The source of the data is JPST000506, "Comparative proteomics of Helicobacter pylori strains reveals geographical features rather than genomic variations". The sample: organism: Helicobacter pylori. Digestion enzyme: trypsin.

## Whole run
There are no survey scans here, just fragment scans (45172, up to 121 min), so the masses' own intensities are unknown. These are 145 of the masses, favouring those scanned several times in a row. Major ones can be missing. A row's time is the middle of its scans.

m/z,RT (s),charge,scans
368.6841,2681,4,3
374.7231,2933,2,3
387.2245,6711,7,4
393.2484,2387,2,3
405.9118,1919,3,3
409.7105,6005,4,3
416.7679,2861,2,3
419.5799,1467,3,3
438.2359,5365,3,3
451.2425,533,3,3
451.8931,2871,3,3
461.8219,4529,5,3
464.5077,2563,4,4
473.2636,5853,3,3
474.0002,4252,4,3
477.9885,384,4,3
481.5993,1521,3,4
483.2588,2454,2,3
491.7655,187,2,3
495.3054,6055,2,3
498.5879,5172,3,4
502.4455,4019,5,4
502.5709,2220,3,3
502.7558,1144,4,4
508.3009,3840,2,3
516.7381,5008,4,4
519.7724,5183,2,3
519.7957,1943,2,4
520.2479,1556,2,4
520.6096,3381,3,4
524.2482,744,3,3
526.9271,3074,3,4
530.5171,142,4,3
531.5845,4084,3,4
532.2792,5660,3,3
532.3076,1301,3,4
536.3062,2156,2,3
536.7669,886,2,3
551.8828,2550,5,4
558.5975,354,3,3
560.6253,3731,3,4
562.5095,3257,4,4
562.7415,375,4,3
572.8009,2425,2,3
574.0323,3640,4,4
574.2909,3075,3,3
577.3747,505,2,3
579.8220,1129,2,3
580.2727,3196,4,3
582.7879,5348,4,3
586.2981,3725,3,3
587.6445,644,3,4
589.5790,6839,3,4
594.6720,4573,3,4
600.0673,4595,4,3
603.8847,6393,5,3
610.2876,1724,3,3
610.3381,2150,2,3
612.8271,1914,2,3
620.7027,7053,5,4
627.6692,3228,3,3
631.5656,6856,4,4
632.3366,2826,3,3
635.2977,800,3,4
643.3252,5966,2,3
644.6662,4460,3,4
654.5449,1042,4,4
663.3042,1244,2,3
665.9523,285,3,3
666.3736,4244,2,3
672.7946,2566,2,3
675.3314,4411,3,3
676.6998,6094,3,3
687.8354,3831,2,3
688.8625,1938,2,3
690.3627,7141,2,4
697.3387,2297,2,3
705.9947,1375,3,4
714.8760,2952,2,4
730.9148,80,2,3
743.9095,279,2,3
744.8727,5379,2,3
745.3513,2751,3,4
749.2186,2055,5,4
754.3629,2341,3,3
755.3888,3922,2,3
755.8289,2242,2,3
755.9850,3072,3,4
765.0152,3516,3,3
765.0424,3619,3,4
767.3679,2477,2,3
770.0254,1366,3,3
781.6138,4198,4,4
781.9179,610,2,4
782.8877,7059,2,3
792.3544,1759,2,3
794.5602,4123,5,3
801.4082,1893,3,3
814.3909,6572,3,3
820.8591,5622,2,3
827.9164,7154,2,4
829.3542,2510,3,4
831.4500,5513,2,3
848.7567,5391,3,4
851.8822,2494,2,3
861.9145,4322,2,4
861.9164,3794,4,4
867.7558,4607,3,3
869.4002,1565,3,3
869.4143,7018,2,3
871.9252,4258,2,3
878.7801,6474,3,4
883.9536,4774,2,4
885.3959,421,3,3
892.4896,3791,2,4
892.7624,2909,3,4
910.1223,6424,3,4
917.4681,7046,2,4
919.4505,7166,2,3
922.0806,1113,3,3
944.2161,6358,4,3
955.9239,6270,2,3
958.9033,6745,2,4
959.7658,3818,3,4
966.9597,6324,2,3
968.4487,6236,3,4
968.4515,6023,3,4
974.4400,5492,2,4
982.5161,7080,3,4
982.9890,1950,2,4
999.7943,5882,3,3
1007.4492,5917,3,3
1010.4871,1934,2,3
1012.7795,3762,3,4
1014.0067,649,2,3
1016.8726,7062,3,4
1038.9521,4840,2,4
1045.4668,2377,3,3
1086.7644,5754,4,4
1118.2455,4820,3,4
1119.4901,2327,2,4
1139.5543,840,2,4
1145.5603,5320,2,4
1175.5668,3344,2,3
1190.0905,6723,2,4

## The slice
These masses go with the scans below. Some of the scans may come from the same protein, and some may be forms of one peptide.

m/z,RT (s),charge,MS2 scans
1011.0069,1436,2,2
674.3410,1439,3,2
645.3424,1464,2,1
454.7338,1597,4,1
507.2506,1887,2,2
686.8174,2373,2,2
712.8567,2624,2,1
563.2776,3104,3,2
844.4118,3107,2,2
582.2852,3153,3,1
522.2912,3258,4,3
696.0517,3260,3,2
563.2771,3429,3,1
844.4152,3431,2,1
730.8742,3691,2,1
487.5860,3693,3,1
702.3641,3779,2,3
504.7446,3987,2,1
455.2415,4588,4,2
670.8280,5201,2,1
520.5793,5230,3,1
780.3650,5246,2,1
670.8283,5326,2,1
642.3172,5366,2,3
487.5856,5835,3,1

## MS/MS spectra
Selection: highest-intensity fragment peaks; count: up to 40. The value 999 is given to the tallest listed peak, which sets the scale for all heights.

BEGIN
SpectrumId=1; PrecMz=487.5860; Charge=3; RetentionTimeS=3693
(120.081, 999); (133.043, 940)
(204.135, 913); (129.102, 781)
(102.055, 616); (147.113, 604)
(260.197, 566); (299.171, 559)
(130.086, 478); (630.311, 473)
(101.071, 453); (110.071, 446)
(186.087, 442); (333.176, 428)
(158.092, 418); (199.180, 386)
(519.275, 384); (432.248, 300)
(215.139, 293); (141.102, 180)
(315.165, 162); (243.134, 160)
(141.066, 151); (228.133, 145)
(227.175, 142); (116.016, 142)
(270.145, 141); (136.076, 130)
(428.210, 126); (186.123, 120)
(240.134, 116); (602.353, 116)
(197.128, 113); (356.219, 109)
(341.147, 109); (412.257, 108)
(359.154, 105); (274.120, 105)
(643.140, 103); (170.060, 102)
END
Assignment: NAIIELC[+57.0215]QSVE[+57.0215]K (75%)
From: Heme oxygenase HugZ (hugZ, O25087), if the peptide is right
Annotation: 101.071 Imm-Q, 102.055 Imm-E, 129.102 y1-H2O, 130.086 y1-NH3, 133.043 Imm-C(cam), 147.113 y1, 158.092 a2, 186.087 b2, 299.171 b3, 315.165 y2-H2O, 333.176 y2, 356.219 internal IIE, 412.257 b4, 432.248 y3, 519.275 y4, 630.311 y5-NH3

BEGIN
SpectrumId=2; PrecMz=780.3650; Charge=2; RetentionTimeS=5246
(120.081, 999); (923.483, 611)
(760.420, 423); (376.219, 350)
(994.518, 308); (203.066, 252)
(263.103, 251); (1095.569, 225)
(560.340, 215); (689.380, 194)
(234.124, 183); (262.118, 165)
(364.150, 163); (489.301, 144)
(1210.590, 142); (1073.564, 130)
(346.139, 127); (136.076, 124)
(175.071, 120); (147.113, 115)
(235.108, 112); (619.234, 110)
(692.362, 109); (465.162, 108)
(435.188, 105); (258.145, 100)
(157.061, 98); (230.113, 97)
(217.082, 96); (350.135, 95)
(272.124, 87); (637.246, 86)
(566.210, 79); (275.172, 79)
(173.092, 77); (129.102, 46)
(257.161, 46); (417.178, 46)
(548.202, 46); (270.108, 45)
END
Assignment: SDFDTAYAEALTQK (99%)
From: Cytochrome-c oxidase, cbb3-type subunit II (ccoO, A0A496JFL0)
Annotation: 120.081 Imm-F, 129.102 y1-H2O, 136.076 Imm-Y, 147.113 y1, 173.092 internal TA, 175.071 a2, 203.066 b2, 217.082 internal DT, 230.113 internal TQ, 235.108 internal AY, 257.161 y2-H2O, 258.145 y2-NH3, 263.103 internal DF, 272.124 internal AEA, 275.172 y2, 346.139 internal FDT-H2O, 350.135 b3, 364.150 internal FDT, 376.219 y3, 435.188 internal FDTA, 465.162 b4, 489.301 y4, 548.202 b5-H2O, 560.340 y5, 566.210 b5, 619.234 b6-H2O, 637.246 b6, 689.380 y6, 760.420 y7, 923.483 y8, 994.518 y9, 1095.569 y10, 1210.590 y11

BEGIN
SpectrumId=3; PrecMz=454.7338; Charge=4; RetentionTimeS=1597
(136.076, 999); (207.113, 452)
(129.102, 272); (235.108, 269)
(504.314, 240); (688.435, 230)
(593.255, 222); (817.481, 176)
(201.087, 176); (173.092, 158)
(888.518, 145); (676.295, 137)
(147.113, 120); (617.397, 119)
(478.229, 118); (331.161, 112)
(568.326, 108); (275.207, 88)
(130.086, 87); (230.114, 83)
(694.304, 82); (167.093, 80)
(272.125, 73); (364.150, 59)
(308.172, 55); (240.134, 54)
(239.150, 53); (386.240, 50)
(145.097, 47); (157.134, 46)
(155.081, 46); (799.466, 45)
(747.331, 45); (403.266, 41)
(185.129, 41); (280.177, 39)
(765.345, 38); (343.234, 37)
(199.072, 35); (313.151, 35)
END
Assignment: KSDFDTAYAEALTQKK (99%)
From: Cytochrome-c oxidase, cbb3-type subunit II (ccoO, A0A496JFL0)
Annotation: 129.102 y1-H2O, 130.086 y1-NH3, 136.076 Imm-Y, 145.097 internal TA-CO, 147.113 y1, 155.081 internal TA-H2O, 157.134 internal AL-CO, 173.092 internal TA, 185.129 internal AL, 201.087 internal AE, 207.113 internal AY-CO, 230.114 internal TQ, 235.108 internal AY, 272.125 internal AEA, 275.207 y2, 313.151 b3-H2O, 331.161 b3, 364.150 internal FDT, 386.240 y3-NH3, 403.266 y3, 478.229 b4, 504.314 y4, 593.255 b5, 617.397 y5, 676.295 b6-H2O, 688.435 y6, 694.304 b6, 747.331 b7-H2O, 765.345 b7, 799.466 y7-H2O, 817.481 y7, 888.518 y8

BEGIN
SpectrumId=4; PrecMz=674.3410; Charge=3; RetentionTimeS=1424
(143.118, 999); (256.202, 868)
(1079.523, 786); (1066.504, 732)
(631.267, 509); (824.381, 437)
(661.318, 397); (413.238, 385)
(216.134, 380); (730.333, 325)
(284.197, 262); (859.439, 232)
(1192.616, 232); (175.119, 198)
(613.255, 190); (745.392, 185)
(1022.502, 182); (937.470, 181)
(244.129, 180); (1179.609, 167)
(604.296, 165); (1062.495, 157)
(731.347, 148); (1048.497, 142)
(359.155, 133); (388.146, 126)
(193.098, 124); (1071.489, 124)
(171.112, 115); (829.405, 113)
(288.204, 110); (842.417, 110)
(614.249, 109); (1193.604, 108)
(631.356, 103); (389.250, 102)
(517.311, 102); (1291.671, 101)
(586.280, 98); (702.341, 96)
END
Assignment: [+57.0215]-SVDSQGVVIGYNNNQTLR (70%)
From: a variant or close relative of Heme oxygenase HugZ (hugZ, O25087), if the peptide is right
Annotation: 143.118 internal IG-CO, 171.112 internal IG, 175.119 y1, 216.134 a2, 244.129 b2, 288.204 y2, 359.155 b3, 388.146 internal DSQG, 389.250 y3, 517.311 y4, 613.255 b6-H2O, 614.249 b6-NH3, 631.267 b6, 631.356 y5, 702.341 a7, 730.333 b7, 745.392 y6, 829.405 b8, 842.417 y7-NH3, 859.439 y7, 1022.502 y8, 1062.495 y9-NH3, 1079.523 y9, 1192.616 y10, 1291.671 y11

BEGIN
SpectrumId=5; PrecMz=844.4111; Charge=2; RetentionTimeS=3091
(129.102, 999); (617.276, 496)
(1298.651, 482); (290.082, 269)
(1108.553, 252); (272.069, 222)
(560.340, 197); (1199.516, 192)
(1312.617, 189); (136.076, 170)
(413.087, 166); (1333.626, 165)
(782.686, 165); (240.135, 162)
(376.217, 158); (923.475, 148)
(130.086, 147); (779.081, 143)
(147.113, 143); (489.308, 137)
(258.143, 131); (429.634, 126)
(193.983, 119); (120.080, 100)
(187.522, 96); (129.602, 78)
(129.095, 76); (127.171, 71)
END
Relative to scan 2, the neutral mass is about 128.09 Da heavier. Shared peaks include that scan's y1, y3, y4, y5 and y8.
Assignment: KSDFDTAYAEALTQK (90%)
From: Cytochrome-c oxidase, cbb3-type subunit II (ccoO, A0A496JFL0)
Annotation: 120.080 Imm-F, 129.102 y1-H2O, 130.086 y1-NH3, 136.076 Imm-Y, 147.113 y1, 258.143 y2-NH3, 376.217 y3, 489.308 y4, 560.340 y5, 923.475 y8, 1199.516 b11, 1312.617 b12

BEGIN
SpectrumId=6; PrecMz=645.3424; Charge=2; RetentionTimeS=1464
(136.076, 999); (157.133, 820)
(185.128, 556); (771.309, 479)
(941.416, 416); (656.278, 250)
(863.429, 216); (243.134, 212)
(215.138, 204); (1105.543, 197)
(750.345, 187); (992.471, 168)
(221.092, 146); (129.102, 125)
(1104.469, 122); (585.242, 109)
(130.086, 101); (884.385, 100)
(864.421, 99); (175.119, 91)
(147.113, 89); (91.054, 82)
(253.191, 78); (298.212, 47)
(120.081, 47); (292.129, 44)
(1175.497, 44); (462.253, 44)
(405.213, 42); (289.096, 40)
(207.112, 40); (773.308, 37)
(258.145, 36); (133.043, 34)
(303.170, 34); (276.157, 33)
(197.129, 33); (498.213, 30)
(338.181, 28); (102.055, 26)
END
Assignment: AIIELC[+57.0215]QSVEK (99%)
From: Heme oxygenase HugZ (hugZ, O25087)
Annotation: 102.055 Imm-E, 129.102 y1-H2O, 130.086 y1-NH3, 133.043 Imm-C(cam), 147.113 y1, 157.133 a2, 185.128 b2, 258.145 y2-H2O, 276.157 y2, 298.212 b3, 462.253 y4, 750.345 y6, 863.429 y7, 992.471 y8, 1105.543 y9

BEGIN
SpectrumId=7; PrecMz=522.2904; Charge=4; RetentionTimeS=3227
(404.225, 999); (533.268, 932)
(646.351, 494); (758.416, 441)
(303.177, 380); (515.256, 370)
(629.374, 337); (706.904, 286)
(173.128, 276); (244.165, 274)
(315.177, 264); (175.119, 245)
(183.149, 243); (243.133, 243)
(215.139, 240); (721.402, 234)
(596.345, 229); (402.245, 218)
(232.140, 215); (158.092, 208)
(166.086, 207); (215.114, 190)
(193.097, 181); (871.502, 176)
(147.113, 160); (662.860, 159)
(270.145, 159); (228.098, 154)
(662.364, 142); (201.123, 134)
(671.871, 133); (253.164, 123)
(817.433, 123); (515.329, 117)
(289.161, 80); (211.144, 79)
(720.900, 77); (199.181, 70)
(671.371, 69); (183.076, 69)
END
Assignment: SARPIEGLRPYTVLETAGR (90%)
From: Cytochrome-c oxidase, cbb3-type subunit II (ccoO, A0A496JFL0)
Annotation: 158.092 b3²⁺, 173.128 internal TV-CO, 175.119 y1, 183.149 internal PI-CO, 201.123 internal TV, 211.144 internal PI, 215.114 y2-NH3, 215.139 internal IE-CO, 232.140 y2, 243.133 internal IE, 303.177 y3, 315.177 b3, 404.225 y4, 515.256 y5-H2O, 533.268 y5, 646.351 y6, 662.364 b12-H2O²⁺, 662.860 b12-H2O²⁺+i, 671.371 b12²⁺, 720.900 b13²⁺

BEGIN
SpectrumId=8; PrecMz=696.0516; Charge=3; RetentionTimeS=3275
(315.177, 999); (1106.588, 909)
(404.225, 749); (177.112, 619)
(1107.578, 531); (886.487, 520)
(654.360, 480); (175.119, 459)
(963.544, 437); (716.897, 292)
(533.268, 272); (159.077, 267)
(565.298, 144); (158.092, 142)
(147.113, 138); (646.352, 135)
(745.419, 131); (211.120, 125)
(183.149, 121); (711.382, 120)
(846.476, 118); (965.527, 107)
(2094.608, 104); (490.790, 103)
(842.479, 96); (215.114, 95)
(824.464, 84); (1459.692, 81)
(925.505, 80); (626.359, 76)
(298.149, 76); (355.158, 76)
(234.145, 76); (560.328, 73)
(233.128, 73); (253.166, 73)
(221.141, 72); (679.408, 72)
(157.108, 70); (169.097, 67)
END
The same neutral mass as scan 7, in a different charge state. Shared peaks include that scan's b3, b3²⁺, y1, y4, y5 and y6.
Assignment: SARPIEGLRPYTVLETAGR (99%)
From: Cytochrome-c oxidase, cbb3-type subunit II (ccoO, A0A496JFL0)
Annotation: 157.108 y1-H2O, 158.092 b3²⁺, 159.077 b2, 175.119 y1, 215.114 y2-NH3, 298.149 b3-NH3, 315.177 b3, 404.225 y4, 490.790 b9²⁺, 533.268 y5, 626.359 a6, 646.352 y6, 654.360 b6, 711.382 b7, 716.897 y13²⁺, 745.419 y7, 824.464 b8, 846.476 y8, 886.487 y16²⁺, 963.544 b9-NH3, 1106.588 y10

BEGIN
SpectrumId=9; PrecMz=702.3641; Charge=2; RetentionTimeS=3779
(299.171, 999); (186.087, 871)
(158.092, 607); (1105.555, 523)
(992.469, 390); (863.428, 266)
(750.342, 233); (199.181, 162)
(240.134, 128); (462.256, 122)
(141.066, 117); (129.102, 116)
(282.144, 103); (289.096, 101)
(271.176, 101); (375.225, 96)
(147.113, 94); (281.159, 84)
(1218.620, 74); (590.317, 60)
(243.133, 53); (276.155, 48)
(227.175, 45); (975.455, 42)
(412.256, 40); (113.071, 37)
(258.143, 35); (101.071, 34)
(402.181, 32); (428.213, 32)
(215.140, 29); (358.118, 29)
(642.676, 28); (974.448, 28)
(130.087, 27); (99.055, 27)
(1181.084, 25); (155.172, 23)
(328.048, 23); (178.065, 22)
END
Compared with scan 6, the neutral mass is about 114.04 Da heavier. The peaks in common include scan 6's y1, y2, y4, y6, y7, y8 and y9. Shifted by that mass: scan 6's b2 to 299.171 (b3 here), b3 to 412.256 (b4 here).
Assignment: NAIIELC[+57.0215]QSVEK (99%)
From: Heme oxygenase HugZ (hugZ, O25087)
Annotation: 101.071 Imm-Q, 129.102 y1-H2O, 130.087 y1-NH3, 147.113 y1, 158.092 a2, 186.087 b2, 199.181 internal II-CO, 215.140 internal IE-CO, 227.175 internal II, 243.133 internal IE, 258.143 y2-H2O, 271.176 a3, 276.155 y2, 281.159 b3-H2O, 282.144 b3-NH3, 289.096 internal C[+57.0215]Q, 299.171 b3, 375.225 y3, 402.181 internal LC[+57.0215]Q, 412.256 b4, 462.256 y4, 590.317 y5, 750.342 y6, 863.428 y7, 992.469 y8, 1105.555 y9

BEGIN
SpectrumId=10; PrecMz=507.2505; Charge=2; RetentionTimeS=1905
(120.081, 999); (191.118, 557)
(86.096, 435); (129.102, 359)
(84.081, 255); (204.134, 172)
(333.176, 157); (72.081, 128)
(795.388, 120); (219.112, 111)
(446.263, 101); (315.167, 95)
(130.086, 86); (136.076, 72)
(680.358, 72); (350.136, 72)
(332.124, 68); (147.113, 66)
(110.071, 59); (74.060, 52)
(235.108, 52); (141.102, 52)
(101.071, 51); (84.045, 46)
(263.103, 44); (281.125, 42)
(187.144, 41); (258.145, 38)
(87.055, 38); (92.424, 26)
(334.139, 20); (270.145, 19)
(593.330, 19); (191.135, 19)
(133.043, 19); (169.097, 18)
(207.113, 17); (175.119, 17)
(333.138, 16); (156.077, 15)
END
Assignment: AFDSFIE[+57.0215]K (75%)
From: Heme oxygenase HugZ (hugZ, O25087), if the peptide is right
Annotation: 84.081 Imm-K-NH3, 86.096 Imm-L/I, 120.081 Imm-F, 129.102 y1-H2O, 130.086 y1-NH3, 147.113 y1, 191.118 a2, 207.113 internal SF-CO, 219.112 b2, 235.108 internal SF, 263.103 internal FD, 315.167 y2-H2O, 332.124 internal FDS-H2O, 333.176 y2, 334.139 b3, 350.136 internal FDS, 446.263 y3, 593.330 y4, 680.358 y5, 795.388 y6

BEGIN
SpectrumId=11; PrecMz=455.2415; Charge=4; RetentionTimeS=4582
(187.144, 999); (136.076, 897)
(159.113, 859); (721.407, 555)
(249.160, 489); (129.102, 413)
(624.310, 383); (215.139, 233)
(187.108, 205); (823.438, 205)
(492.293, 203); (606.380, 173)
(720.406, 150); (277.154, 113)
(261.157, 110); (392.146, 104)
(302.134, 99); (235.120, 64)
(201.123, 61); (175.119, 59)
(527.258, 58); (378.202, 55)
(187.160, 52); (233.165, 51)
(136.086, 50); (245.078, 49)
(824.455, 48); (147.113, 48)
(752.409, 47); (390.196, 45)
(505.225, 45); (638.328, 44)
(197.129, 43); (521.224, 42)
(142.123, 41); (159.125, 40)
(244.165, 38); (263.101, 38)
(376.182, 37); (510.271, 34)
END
Assignment: TIYIEDFIAKPHENK (99%)
From: site-specific DNA-methyltransferase (adenine-specific) (BB406_00170, A0AAE5P0I7)
Annotation: 129.102 y1-H2O, 136.076 Imm-Y, 147.113 y1, 187.144 a2, 197.129 b2-H2O, 215.139 b2, 235.120 internal PH, 245.078 internal ED, 249.160 internal IY-CO, 261.157 y2, 263.101 internal DF, 277.154 internal IY, 378.202 b3, 390.196 y3, 392.146 internal EDF, 505.225 internal IEDF, 521.224 internal YIED, 527.258 y4, 624.310 y5, 752.409 y6, 823.438 y7

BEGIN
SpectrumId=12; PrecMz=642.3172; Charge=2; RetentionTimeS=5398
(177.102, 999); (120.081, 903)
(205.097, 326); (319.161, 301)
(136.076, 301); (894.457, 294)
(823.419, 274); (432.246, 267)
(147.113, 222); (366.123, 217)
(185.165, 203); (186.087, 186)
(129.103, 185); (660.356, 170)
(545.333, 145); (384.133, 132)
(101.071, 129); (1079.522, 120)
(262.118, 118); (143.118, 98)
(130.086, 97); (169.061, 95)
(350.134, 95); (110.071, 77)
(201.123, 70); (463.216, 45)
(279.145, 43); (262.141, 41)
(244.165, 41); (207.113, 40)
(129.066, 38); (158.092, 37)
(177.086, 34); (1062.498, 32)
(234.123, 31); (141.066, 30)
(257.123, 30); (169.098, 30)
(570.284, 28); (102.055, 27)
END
Assignment: GFGQAYDILGDK (99%)
From: Heme oxygenase HugZ (hugZ, O25087)
Annotation: 101.071 Imm-Q, 120.081 Imm-F, 129.103 y1-H2O, 130.086 y1-NH3, 136.076 Imm-Y, 147.113 y1, 158.092 internal GQ-CO, 177.102 a2, 186.087 internal GQ, 205.097 b2, 234.123 a3, 257.123 internal GQA, 262.118 b3, 262.141 y2, 319.161 y3, 350.134 internal AYD, 432.246 y4, 463.216 internal AYDI, 545.333 y5, 660.356 y6, 823.419 y7, 894.457 y8

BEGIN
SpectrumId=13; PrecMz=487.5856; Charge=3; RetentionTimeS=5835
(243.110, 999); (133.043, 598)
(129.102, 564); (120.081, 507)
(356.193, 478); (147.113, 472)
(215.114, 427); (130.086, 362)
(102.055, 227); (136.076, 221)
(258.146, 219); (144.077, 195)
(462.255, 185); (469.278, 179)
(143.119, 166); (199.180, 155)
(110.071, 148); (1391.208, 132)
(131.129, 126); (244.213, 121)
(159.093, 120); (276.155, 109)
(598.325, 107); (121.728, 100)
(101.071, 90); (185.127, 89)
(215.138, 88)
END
Compared with scan 9, the neutral mass is about 57.02 Da heavier. The peaks in common include scan 9's y1, y2 and y4. Shifted by that mass: that scan's b2 to 243.110, b3 to 356.193, b4 to 469.278.
Assignment: [+57.0215]-NAIIELC[+57.0215]QSVEK (70%)
From: Heme oxygenase HugZ (hugZ, O25087), if the peptide is right
Annotation: 101.071 Imm-Q, 102.055 Imm-E, 129.102 y1-H2O, 130.086 y1-NH3, 133.043 Imm-C(cam), 144.077 a1, 147.113 y1, 185.127 internal AI, 215.114 a2, 243.110 b2, 258.146 y2-H2O, 276.155 y2, 356.193 b3, 462.255 y4, 469.278 b4, 598.325 b5

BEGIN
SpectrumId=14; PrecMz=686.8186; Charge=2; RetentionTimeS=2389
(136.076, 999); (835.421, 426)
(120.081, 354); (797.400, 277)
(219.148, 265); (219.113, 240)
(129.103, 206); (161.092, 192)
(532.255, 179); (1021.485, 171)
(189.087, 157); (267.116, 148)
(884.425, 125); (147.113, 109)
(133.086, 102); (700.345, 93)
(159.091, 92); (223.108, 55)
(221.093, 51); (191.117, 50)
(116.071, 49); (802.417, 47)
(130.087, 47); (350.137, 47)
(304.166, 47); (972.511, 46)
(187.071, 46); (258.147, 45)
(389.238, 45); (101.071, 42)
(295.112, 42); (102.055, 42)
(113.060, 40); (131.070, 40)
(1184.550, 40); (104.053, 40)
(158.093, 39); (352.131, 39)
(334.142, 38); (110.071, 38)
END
Assignment: TSYGEPDFSLEK (90%)
From: site-specific DNA-methyltransferase (adenine-specific) (BB406_00170, A0AAE5P0I7)
Annotation: 102.055 Imm-E, 120.081 Imm-F, 129.103 y1-H2O, 130.087 y1-NH3, 136.076 Imm-Y, 147.113 y1, 161.092 a2, 187.071 internal GE, 189.087 b2, 221.093 internal YG, 258.147 y2-H2O, 334.142 b3-H2O, 350.137 internal YGE, 389.238 y3, 835.421 y7, 1021.485 y9, 1184.550 y10

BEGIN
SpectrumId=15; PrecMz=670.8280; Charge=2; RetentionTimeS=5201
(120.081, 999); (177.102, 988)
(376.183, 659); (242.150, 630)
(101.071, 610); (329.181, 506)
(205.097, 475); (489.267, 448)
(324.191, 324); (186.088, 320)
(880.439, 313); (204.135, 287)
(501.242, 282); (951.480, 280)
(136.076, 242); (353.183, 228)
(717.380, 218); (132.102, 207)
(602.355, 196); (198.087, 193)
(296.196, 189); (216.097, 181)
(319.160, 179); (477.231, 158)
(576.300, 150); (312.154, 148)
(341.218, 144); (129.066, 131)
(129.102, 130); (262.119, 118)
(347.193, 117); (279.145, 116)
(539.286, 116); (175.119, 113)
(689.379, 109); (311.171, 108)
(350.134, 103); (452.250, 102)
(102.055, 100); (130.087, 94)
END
Compared with scan 12, this peptide measures about 57.02 Da heavier. Shared peaks include scan 12's b2 and b3. Moved by the same mass: that scan's y2 to 319.160, y3 to 376.183, y4 to 489.267, y5 to 602.355, y6 to 717.380.
Assignment: GFGQAYDILGD[+57.0215]K (70%)
From: Heme oxygenase HugZ (hugZ, O25087), if the peptide is right
Annotation: 101.071 Imm-Q, 120.081 Imm-F, 129.102 y1-H2O, 130.087 y1-NH3, 136.076 Imm-Y, 177.102 a2, 186.088 internal GQ, 205.097 b2, 262.119 b3, 319.160 y2, 350.134 internal AYD, 376.183 y3, 489.267 y4, 602.355 y5, 717.380 y6, 880.439 y7, 951.480 y8

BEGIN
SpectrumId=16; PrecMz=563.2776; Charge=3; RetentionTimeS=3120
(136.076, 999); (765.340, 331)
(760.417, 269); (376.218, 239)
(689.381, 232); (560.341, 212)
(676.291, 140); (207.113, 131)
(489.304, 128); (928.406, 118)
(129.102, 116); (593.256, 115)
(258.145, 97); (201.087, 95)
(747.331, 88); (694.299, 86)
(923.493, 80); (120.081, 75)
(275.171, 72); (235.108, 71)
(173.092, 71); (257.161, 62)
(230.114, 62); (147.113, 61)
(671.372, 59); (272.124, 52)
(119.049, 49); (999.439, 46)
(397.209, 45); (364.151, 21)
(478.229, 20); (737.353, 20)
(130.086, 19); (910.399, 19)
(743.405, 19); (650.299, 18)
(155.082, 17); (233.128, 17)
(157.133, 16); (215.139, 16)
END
The same neutral mass as scan 5, in a different charge state and at about the same time. Recurring here: scan 5's y1, y3, y4 and y5.
Assignment: KSDFDTAYAEALTQK (99%)
From: Cytochrome-c oxidase, cbb3-type subunit II (ccoO, A0A496JFL0)
Annotation: 120.081 Imm-F, 129.102 y1-H2O, 130.086 y1-NH3, 136.076 Imm-Y, 147.113 y1, 155.082 internal TA-H2O, 173.092 internal TA, 201.087 internal AE, 207.113 internal AY-CO, 215.139 internal LT, 230.114 internal TQ, 235.108 internal AY, 257.161 y2-H2O, 258.145 y2-NH3, 272.124 internal AEA, 275.171 y2, 364.151 internal FDT, 376.218 y3, 478.229 b4, 489.304 y4, 560.341 y5, 593.256 b5, 671.372 y6-H2O, 676.291 b6-H2O, 689.381 y6, 694.299 b6, 747.331 b7-H2O, 760.417 y7, 765.340 b7, 910.399 b8-H2O, 928.406 b8, 999.439 b9

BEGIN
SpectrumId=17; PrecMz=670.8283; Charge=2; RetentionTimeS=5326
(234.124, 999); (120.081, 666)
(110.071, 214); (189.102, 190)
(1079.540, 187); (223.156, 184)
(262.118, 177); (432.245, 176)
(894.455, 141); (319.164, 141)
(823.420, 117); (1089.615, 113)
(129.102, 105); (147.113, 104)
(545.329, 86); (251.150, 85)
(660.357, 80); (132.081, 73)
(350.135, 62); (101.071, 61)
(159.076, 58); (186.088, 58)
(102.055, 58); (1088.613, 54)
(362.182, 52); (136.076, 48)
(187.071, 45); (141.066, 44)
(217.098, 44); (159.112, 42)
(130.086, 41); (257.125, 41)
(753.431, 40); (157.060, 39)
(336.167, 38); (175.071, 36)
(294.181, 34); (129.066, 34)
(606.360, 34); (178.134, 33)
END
Compared with scan 12, this peptide measures about 57.02 Da heavier. Recurring here: that scan's y1, y3, y4, y5, y6, y7 and y8. Shifted by that mass: scan 12's b2 to 262.118.
Assignment: [+57.0215]-GFGQAYDILGDK (65%)
From: Heme oxygenase HugZ (hugZ, O25087), if the peptide is right
Annotation: 101.071 Imm-Q, 120.081 Imm-F, 129.102 y1-H2O, 130.086 y1-NH3, 136.076 Imm-Y, 147.113 y1, 186.088 internal GQ, 234.124 a2, 257.125 internal GQA, 262.118 b2, 319.164 y3, 350.135 internal AYD, 432.245 y4, 545.329 y5, 660.357 y6, 823.420 y7, 894.455 y8, 1079.540 y10

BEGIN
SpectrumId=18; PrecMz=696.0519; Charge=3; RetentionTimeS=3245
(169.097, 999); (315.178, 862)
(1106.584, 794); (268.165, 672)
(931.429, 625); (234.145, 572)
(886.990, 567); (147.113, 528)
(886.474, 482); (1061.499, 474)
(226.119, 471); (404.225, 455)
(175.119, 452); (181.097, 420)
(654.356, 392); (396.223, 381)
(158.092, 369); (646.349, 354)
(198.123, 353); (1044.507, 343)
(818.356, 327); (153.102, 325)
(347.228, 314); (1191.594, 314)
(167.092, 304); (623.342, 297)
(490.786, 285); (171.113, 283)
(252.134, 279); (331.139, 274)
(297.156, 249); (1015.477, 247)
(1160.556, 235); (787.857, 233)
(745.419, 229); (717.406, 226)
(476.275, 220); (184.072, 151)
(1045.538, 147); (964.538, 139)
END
Same precursor as scan 8. The peaks in common include that scan's b3²⁺, b6, b9²⁺, y1, y4, y6, y7 and y10.
Assignment: SARPIEGLRPYTVLETAGR (90%)
From: Cytochrome-c oxidase, cbb3-type subunit II (ccoO, A0A496JFL0)
Annotation: 158.092 b3²⁺, 175.119 y1, 315.178 b3, 404.225 y4, 490.786 b9²⁺, 646.349 y6, 654.356 b6, 745.419 y7, 964.538 y17²⁺, 1106.584 y10

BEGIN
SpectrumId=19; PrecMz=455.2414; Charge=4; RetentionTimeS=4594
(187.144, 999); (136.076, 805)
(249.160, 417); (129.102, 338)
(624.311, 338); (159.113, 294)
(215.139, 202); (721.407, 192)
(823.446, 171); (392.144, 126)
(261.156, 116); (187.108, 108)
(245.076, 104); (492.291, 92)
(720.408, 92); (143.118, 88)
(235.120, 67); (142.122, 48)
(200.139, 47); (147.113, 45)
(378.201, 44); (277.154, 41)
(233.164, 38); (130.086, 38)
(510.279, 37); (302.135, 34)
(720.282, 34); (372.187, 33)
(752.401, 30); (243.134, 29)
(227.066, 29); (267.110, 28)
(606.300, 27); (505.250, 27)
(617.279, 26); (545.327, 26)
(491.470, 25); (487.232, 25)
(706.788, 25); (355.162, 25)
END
The same precursor as scan 11 and at about the same time. The peaks in common include that scan's b2, b3, y1, y2, y5, y6 and y7.
Assignment: TIYIEDFIAKPHENK (99%)
From: site-specific DNA-methyltransferase (adenine-specific) (BB406_00170, A0AAE5P0I7)
Annotation: 129.102 y1-H2O, 130.086 y1-NH3, 136.076 Imm-Y, 147.113 y1, 187.144 a2, 200.139 internal AK, 215.139 b2, 227.066 internal ED-H2O, 235.120 internal PH, 243.134 internal IE, 245.076 internal ED, 249.160 internal IY-CO, 261.156 y2, 267.110 internal HE, 277.154 internal IY, 372.187 y3-H2O, 378.201 b3, 392.144 internal EDF, 606.300 y5-H2O, 624.311 y5, 752.401 y6, 823.446 y7

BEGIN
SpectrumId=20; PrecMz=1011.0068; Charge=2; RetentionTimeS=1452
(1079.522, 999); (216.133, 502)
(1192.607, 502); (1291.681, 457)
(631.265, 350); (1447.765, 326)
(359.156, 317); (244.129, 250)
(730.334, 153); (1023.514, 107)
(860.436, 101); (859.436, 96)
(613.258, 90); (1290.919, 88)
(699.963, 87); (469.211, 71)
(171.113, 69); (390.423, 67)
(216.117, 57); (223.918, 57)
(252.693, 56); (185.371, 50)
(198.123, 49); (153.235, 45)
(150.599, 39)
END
Assignment: [+57.0215]-SVDSQGVVIGYNNNQTLR (40%)
From: a variant or close relative of Heme oxygenase HugZ (hugZ, O25087), if the peptide is right
Annotation: 171.113 internal IG, 216.133 a2, 244.129 b2, 359.156 b3, 613.258 b6-H2O, 631.265 b6, 730.334 b7, 859.436 y7, 860.436 y7+i, 1079.522 y9, 1192.607 y10, 1291.681 y11, 1447.765 y13

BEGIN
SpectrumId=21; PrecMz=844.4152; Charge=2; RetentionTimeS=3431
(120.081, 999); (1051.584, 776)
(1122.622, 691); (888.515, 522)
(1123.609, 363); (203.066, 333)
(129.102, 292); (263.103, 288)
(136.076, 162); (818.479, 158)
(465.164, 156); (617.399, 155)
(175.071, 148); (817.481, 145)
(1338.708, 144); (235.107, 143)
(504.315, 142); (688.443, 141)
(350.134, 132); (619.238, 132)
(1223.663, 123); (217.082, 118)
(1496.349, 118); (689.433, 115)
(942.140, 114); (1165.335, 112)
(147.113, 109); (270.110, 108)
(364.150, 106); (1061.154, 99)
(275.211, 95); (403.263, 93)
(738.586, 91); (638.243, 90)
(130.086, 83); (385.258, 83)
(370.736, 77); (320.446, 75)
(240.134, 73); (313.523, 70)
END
Compared with scan 3, this peptide measures about 128.09 Da lighter. Shared peaks include that scan's y1, y2, y3, y4, y5, y6, y7 and y8. Moved by the same mass: scan 3's b3 to 203.066 (b2 here), b4 to 350.134 (b3 here), b5 to 465.164 (b4 here).
Assignment: SDFDTAYAEALTQKK (99%)
From: Cytochrome-c oxidase, cbb3-type subunit II (ccoO, A0A496JFL0)
Annotation: 120.081 Imm-F, 129.102 y1-H2O, 130.086 y1-NH3, 136.076 Imm-Y, 147.113 y1, 175.071 a2, 203.066 b2, 217.082 internal DT, 235.107 internal AY, 263.103 internal DF, 275.211 y2, 350.134 b3, 364.150 internal FDT, 385.258 y3-H2O, 403.263 y3, 465.164 b4, 504.315 y4, 617.399 y5, 619.238 b6-H2O, 688.443 y6, 817.481 y7, 888.515 y8, 1051.584 y9, 1122.622 y10, 1223.663 y11, 1338.708 y12

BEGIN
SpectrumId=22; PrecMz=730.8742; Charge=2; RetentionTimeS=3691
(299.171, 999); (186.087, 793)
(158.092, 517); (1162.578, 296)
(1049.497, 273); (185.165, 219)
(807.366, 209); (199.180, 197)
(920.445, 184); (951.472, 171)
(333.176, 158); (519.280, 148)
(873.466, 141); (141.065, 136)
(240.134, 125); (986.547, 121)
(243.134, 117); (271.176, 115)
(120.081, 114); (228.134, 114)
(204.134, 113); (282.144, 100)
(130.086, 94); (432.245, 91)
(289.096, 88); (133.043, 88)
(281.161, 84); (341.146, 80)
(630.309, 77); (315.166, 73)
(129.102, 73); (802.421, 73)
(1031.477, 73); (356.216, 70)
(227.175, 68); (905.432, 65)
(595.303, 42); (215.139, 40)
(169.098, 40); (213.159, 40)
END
Against scan 9, this peptide measures about 57.02 Da heavier. Shared peaks include scan 9's b2 and b3. Moved by the same mass: that scan's y2 to 333.176, y3 to 432.245, y4 to 519.280, y6 to 807.366, y7 to 920.445.
Assignment: NAIIELC[+57.0215]QSVE[+57.0215]K (75%)
From: Heme oxygenase HugZ (hugZ, O25087), if the peptide is right
Annotation: 129.102 y1-H2O, 130.086 y1-NH3, 133.043 Imm-C(cam), 158.092 a2, 186.087 b2, 199.180 internal II-CO, 215.139 internal IE-CO, 227.175 internal II, 243.134 internal IE, 271.176 a3, 281.161 b3-H2O, 282.144 b3-NH3, 289.096 internal C[+57.0215]Q, 299.171 b3, 315.166 y2-H2O, 333.176 y2, 356.216 internal IIE, 432.245 y3, 519.280 y4, 630.309 y5-NH3, 807.366 y6, 920.445 y7, 1031.477 y8-H2O, 1049.497 y8, 1162.578 y9

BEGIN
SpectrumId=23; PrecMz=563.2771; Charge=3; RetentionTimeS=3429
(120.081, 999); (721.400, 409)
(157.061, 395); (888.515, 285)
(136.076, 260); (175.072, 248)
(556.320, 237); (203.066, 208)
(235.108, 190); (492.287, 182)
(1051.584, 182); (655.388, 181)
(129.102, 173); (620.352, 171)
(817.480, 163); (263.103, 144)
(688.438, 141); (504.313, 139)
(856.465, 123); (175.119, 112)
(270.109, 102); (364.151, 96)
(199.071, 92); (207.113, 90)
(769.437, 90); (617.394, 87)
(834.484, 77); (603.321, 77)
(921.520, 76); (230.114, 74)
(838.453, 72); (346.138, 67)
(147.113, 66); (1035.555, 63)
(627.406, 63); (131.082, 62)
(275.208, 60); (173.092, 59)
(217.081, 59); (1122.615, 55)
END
The same neutral mass as scan 21, at another charge and at about the same time. Recurring here: scan 21's y2, y4, y5, y6, y7, y8, y9 and y10.
Assignment: SDFDTAYAEALTQKK (99%)
From: Cytochrome-c oxidase, cbb3-type subunit II (ccoO, A0A496JFL0)
Annotation: 120.081 Imm-F, 129.102 y1-H2O, 136.076 Imm-Y, 147.113 y1, 173.092 internal TA, 175.072 a2, 199.071 internal DT-H2O, 203.066 b2, 207.113 internal AY-CO, 217.081 internal DT, 230.114 internal TQ, 235.108 internal AY, 263.103 internal DF, 275.208 y2, 346.138 internal FDT-H2O, 364.151 internal FDT, 504.313 y4, 617.394 y5, 688.438 y6, 817.480 y7, 888.515 y8, 1051.584 y9, 1122.615 y10
Likely interfering peptide: RITQGVNSLTQGFIR [z=3] - 175.119 y1, 556.320 b5, 620.352 y5, 655.388 b6, 721.400 y6, 769.437 b7, 834.484 y7, 856.465 b8, 921.520 y8, 1035.555 y9

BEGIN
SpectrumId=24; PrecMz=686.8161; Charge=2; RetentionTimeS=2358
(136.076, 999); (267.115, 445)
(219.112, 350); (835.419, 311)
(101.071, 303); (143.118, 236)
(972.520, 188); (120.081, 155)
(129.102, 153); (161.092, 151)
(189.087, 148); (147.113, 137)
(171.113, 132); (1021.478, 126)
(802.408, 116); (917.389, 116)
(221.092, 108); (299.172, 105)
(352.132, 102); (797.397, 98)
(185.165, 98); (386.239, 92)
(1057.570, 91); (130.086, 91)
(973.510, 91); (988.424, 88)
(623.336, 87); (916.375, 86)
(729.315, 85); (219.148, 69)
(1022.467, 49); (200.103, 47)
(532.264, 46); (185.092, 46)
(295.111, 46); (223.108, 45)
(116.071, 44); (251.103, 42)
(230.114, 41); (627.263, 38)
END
The same precursor as scan 14. Recurring here: scan 14's b2, y1, y7 and y9.
Assignment: TSYGEPDFSLEK (90%)
From: site-specific DNA-methyltransferase (adenine-specific) (BB406_00170, A0AAE5P0I7)
Annotation: 120.081 Imm-F, 129.102 y1-H2O, 130.086 y1-NH3, 136.076 Imm-Y, 147.113 y1, 161.092 a2, 189.087 b2, 623.336 y5, 835.419 y7, 1021.478 y9

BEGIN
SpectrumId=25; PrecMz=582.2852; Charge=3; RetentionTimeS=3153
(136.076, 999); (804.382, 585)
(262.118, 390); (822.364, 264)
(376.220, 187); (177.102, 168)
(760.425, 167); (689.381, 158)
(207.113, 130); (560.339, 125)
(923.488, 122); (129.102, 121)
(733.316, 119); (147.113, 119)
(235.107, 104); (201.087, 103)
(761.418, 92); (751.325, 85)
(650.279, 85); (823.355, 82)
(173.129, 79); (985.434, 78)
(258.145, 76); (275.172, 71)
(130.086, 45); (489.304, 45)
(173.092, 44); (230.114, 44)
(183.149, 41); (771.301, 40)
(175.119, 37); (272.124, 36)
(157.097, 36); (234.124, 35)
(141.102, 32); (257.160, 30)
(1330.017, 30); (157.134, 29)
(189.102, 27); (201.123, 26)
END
Assignment: KSDFD[+57.0215]TAYAEALTQK (20%); [+57.0215]-KSDFDTAYAEALTQK (20%); KSD[+57.0215]FDTAYAEALTQK (20%)
Positional isomers that this scan does not fully resolve.
From: Cytochrome-c oxidase, cbb3-type subunit II (ccoO, A0A496JFL0), if the peptide is right
Annotation (best match): 129.102 y1-H2O, 130.086 y1-NH3, 136.076 Imm-Y, 147.113 y1, 173.092 internal TA, 201.087 internal AE, 207.113 internal AY-CO, 230.114 internal TQ, 235.107 internal AY, 257.160 y2-H2O, 258.145 y2-NH3, 272.124 internal AEA, 275.172 y2, 376.220 y3, 489.304 y4, 560.339 y5, 650.279 b5, 689.381 y6, 733.316 b6-H2O, 751.325 b6, 760.425 y7, 822.364 b7, 923.488 y8, 985.434 b8

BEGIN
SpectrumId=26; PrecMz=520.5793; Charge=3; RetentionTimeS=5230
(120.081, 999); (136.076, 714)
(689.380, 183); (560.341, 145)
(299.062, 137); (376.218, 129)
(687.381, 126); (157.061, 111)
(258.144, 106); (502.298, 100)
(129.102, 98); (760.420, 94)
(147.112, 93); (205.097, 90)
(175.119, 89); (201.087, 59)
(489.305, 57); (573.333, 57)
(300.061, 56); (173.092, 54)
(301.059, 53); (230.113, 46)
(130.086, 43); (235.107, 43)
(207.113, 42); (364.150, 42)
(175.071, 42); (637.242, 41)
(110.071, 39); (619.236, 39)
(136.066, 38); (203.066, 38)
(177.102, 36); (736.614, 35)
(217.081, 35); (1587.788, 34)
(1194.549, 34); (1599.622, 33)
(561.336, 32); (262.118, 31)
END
The same neutral mass as scan 2, in a different charge state and at about the same time. Recurring here: that scan's b2, b6, y1, y3, y4, y5, y6 and y7.
Assignment: SDFDTAYAEALTQK (99%)
From: Cytochrome-c oxidase, cbb3-type subunit II (ccoO, A0A496JFL0)
Annotation: 120.081 Imm-F, 129.102 y1-H2O, 130.086 y1-NH3, 136.076 Imm-Y, 147.112 y1, 173.092 internal TA, 175.071 a2, 201.087 internal AE, 203.066 b2, 207.113 internal AY-CO, 217.081 internal DT, 230.113 internal TQ, 235.107 internal AY, 258.144 y2-NH3, 364.150 internal FDT, 376.218 y3, 489.305 y4, 560.341 y5, 619.236 b6-H2O, 637.242 b6, 689.380 y6, 760.420 y7

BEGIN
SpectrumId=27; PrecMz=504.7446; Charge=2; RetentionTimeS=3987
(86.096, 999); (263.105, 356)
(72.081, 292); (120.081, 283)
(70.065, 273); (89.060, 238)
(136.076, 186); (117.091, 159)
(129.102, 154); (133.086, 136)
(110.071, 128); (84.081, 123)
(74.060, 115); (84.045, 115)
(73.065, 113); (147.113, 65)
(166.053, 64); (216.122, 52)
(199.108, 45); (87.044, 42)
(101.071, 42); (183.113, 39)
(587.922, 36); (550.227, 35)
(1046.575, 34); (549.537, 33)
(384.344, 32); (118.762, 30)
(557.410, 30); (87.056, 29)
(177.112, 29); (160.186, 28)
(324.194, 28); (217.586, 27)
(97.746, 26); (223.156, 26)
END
Assignment: none found

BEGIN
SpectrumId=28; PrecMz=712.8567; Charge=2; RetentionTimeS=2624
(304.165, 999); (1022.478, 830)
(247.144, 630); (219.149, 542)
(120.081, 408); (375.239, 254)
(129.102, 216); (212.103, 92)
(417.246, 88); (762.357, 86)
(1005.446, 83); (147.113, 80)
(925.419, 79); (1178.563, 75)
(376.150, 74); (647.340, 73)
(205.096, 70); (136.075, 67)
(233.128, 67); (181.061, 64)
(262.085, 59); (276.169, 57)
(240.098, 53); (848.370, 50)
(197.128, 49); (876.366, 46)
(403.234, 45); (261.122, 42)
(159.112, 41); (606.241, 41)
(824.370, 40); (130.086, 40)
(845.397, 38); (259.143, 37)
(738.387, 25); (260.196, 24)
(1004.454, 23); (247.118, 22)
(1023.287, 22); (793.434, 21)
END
Assignment: VFGVPYDTENGVK (99%)
From: Cytochrome-c oxidase, cbb3-type subunit II (ccoO, A0A496JFL0)
Annotation: 120.081 Imm-F, 129.102 y1-H2O, 130.086 y1-NH3, 136.075 Imm-Y, 147.113 y1, 197.128 internal VP, 205.096 internal FG, 219.149 a2, 233.128 internal PY-CO, 247.144 b2, 261.122 internal PY, 276.169 a3, 304.165 b3, 375.239 a4, 376.150 internal PYD, 403.234 b4, 417.246 y4, 606.241 internal PYDTE, 647.340 y6, 762.357 y7, 925.419 y8, 1005.446 y9-NH3, 1022.478 y9, 1178.563 y11

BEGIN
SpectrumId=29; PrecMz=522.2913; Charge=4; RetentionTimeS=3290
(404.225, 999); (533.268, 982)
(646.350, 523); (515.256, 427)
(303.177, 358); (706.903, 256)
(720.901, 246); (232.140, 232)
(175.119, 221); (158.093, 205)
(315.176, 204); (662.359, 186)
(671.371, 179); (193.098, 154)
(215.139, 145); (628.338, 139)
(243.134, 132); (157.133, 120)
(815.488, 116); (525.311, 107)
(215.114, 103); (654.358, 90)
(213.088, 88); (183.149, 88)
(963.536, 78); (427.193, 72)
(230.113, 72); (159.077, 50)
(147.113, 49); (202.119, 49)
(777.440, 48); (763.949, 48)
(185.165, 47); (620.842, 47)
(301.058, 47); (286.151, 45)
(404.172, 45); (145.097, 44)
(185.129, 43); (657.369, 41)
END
The same neutral mass as scan 18, in a different charge state. Shared peaks include that scan's b3, b3²⁺, b6, y1, y4 and y6.
Assignment: SARPIEGLRPYTVLETAGR (99%)
From: Cytochrome-c oxidase, cbb3-type subunit II (ccoO, A0A496JFL0)
Annotation: 158.093 b3²⁺, 159.077 b2, 175.119 y1, 215.114 y2-NH3, 215.139 internal IE-CO, 230.113 internal TAG, 232.140 y2, 243.134 internal IE, 286.151 y3-NH3, 303.177 y3, 315.176 b3, 404.225 y4, 515.256 y5-H2O, 525.311 b5, 533.268 y5, 620.842 b11²⁺, 628.338 y6-H2O, 646.350 y6, 654.358 b6, 662.359 b12-H2O²⁺, 671.371 b12²⁺, 720.901 b13²⁺, 777.440 b14²⁺, 963.536 b9-NH3

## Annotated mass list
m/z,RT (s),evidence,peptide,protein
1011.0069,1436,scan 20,[+57.0215]-SVDSQGVVIGYNNNQTLR (only a guess),"a variant or close relative of hugZ, if the peptide is right"
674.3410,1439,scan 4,[+57.0215]-SVDSQGVVIGYNNNQTLR (uncertain),"a variant or close relative of hugZ, if the peptide is right"
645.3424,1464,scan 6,AIIELC[+57.0215]QSVEK,hugZ
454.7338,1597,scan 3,KSDFDTAYAEALTQKK,ccoO
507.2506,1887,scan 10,AFDSFIE[+57.0215]K (uncertain),"hugZ, if the peptide is right"
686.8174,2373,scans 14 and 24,TSYGEPDFSLEK,site-specific DNA-methyltransferase (adenine-specific) (A0AAE5P0I7)
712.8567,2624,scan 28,VFGVPYDTENGVK,ccoO
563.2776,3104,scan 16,KSDFDTAYAEALTQK,ccoO
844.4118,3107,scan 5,KSDFDTAYAEALTQK,ccoO
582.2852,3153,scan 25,KSDFD[+57.0215]TAYAEALTQK (only a guess),"ccoO, if the peptide is right"
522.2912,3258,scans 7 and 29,SARPIEGLRPYTVLETAGR,ccoO
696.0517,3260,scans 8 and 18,SARPIEGLRPYTVLETAGR,ccoO
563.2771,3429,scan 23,SDFDTAYAEALTQKK,ccoO
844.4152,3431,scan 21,SDFDTAYAEALTQKK,ccoO
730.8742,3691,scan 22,NAIIELC[+57.0215]QSVE[+57.0215]K (uncertain),"hugZ, if the peptide is right"
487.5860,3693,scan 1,NAIIELC[+57.0215]QSVE[+57.0215]K (uncertain),"hugZ, if the peptide is right"
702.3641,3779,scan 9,NAIIELC[+57.0215]QSVEK,hugZ
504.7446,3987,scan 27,unknown,-
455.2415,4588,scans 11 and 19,TIYIEDFIAKPHENK,site-specific DNA-methyltransferase (adenine-specific) (A0AAE5P0I7)
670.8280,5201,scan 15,GFGQAYDILGD[+57.0215]K (uncertain),"hugZ, if the peptide is right"
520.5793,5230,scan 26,SDFDTAYAEALTQK,ccoO
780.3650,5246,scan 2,SDFDTAYAEALTQK,ccoO
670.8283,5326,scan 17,[+57.0215]-GFGQAYDILGDK (uncertain),"hugZ, if the peptide is right"
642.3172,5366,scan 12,GFGQAYDILGDK,hugZ
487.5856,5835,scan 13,[+57.0215]-NAIIELC[+57.0215]QSVEK (uncertain),"hugZ, if the peptide is right"

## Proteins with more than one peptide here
- Scans 2, 3, 5, 7, 8, 16, 18, 21, 23, 26, 28 and 29: 6 peptides of Cytochrome-c oxidase, cbb3-type subunit II (ccoO, A0A496JFL0). These scans cover residues 35-53 and 143-171 of its 232 residues. Scan 25 may belong here too.
- Scans 6, 9 and 12: 3 peptides of Heme oxygenase HugZ (hugZ, O25087). These scans cover residues 69-80 and 223-234 of its 251 residues. Scans 1, 4, 10, 13, 15, 17, 20 and 22 may belong here too.
- Scans 11, 14, 19 and 24: 2 peptides of site-specific DNA-methyltransferase (adenine-specific) (BB406_00170, A0AAE5P0I7). These scans cover residues 53-64 and 620-634 of its 679 residues.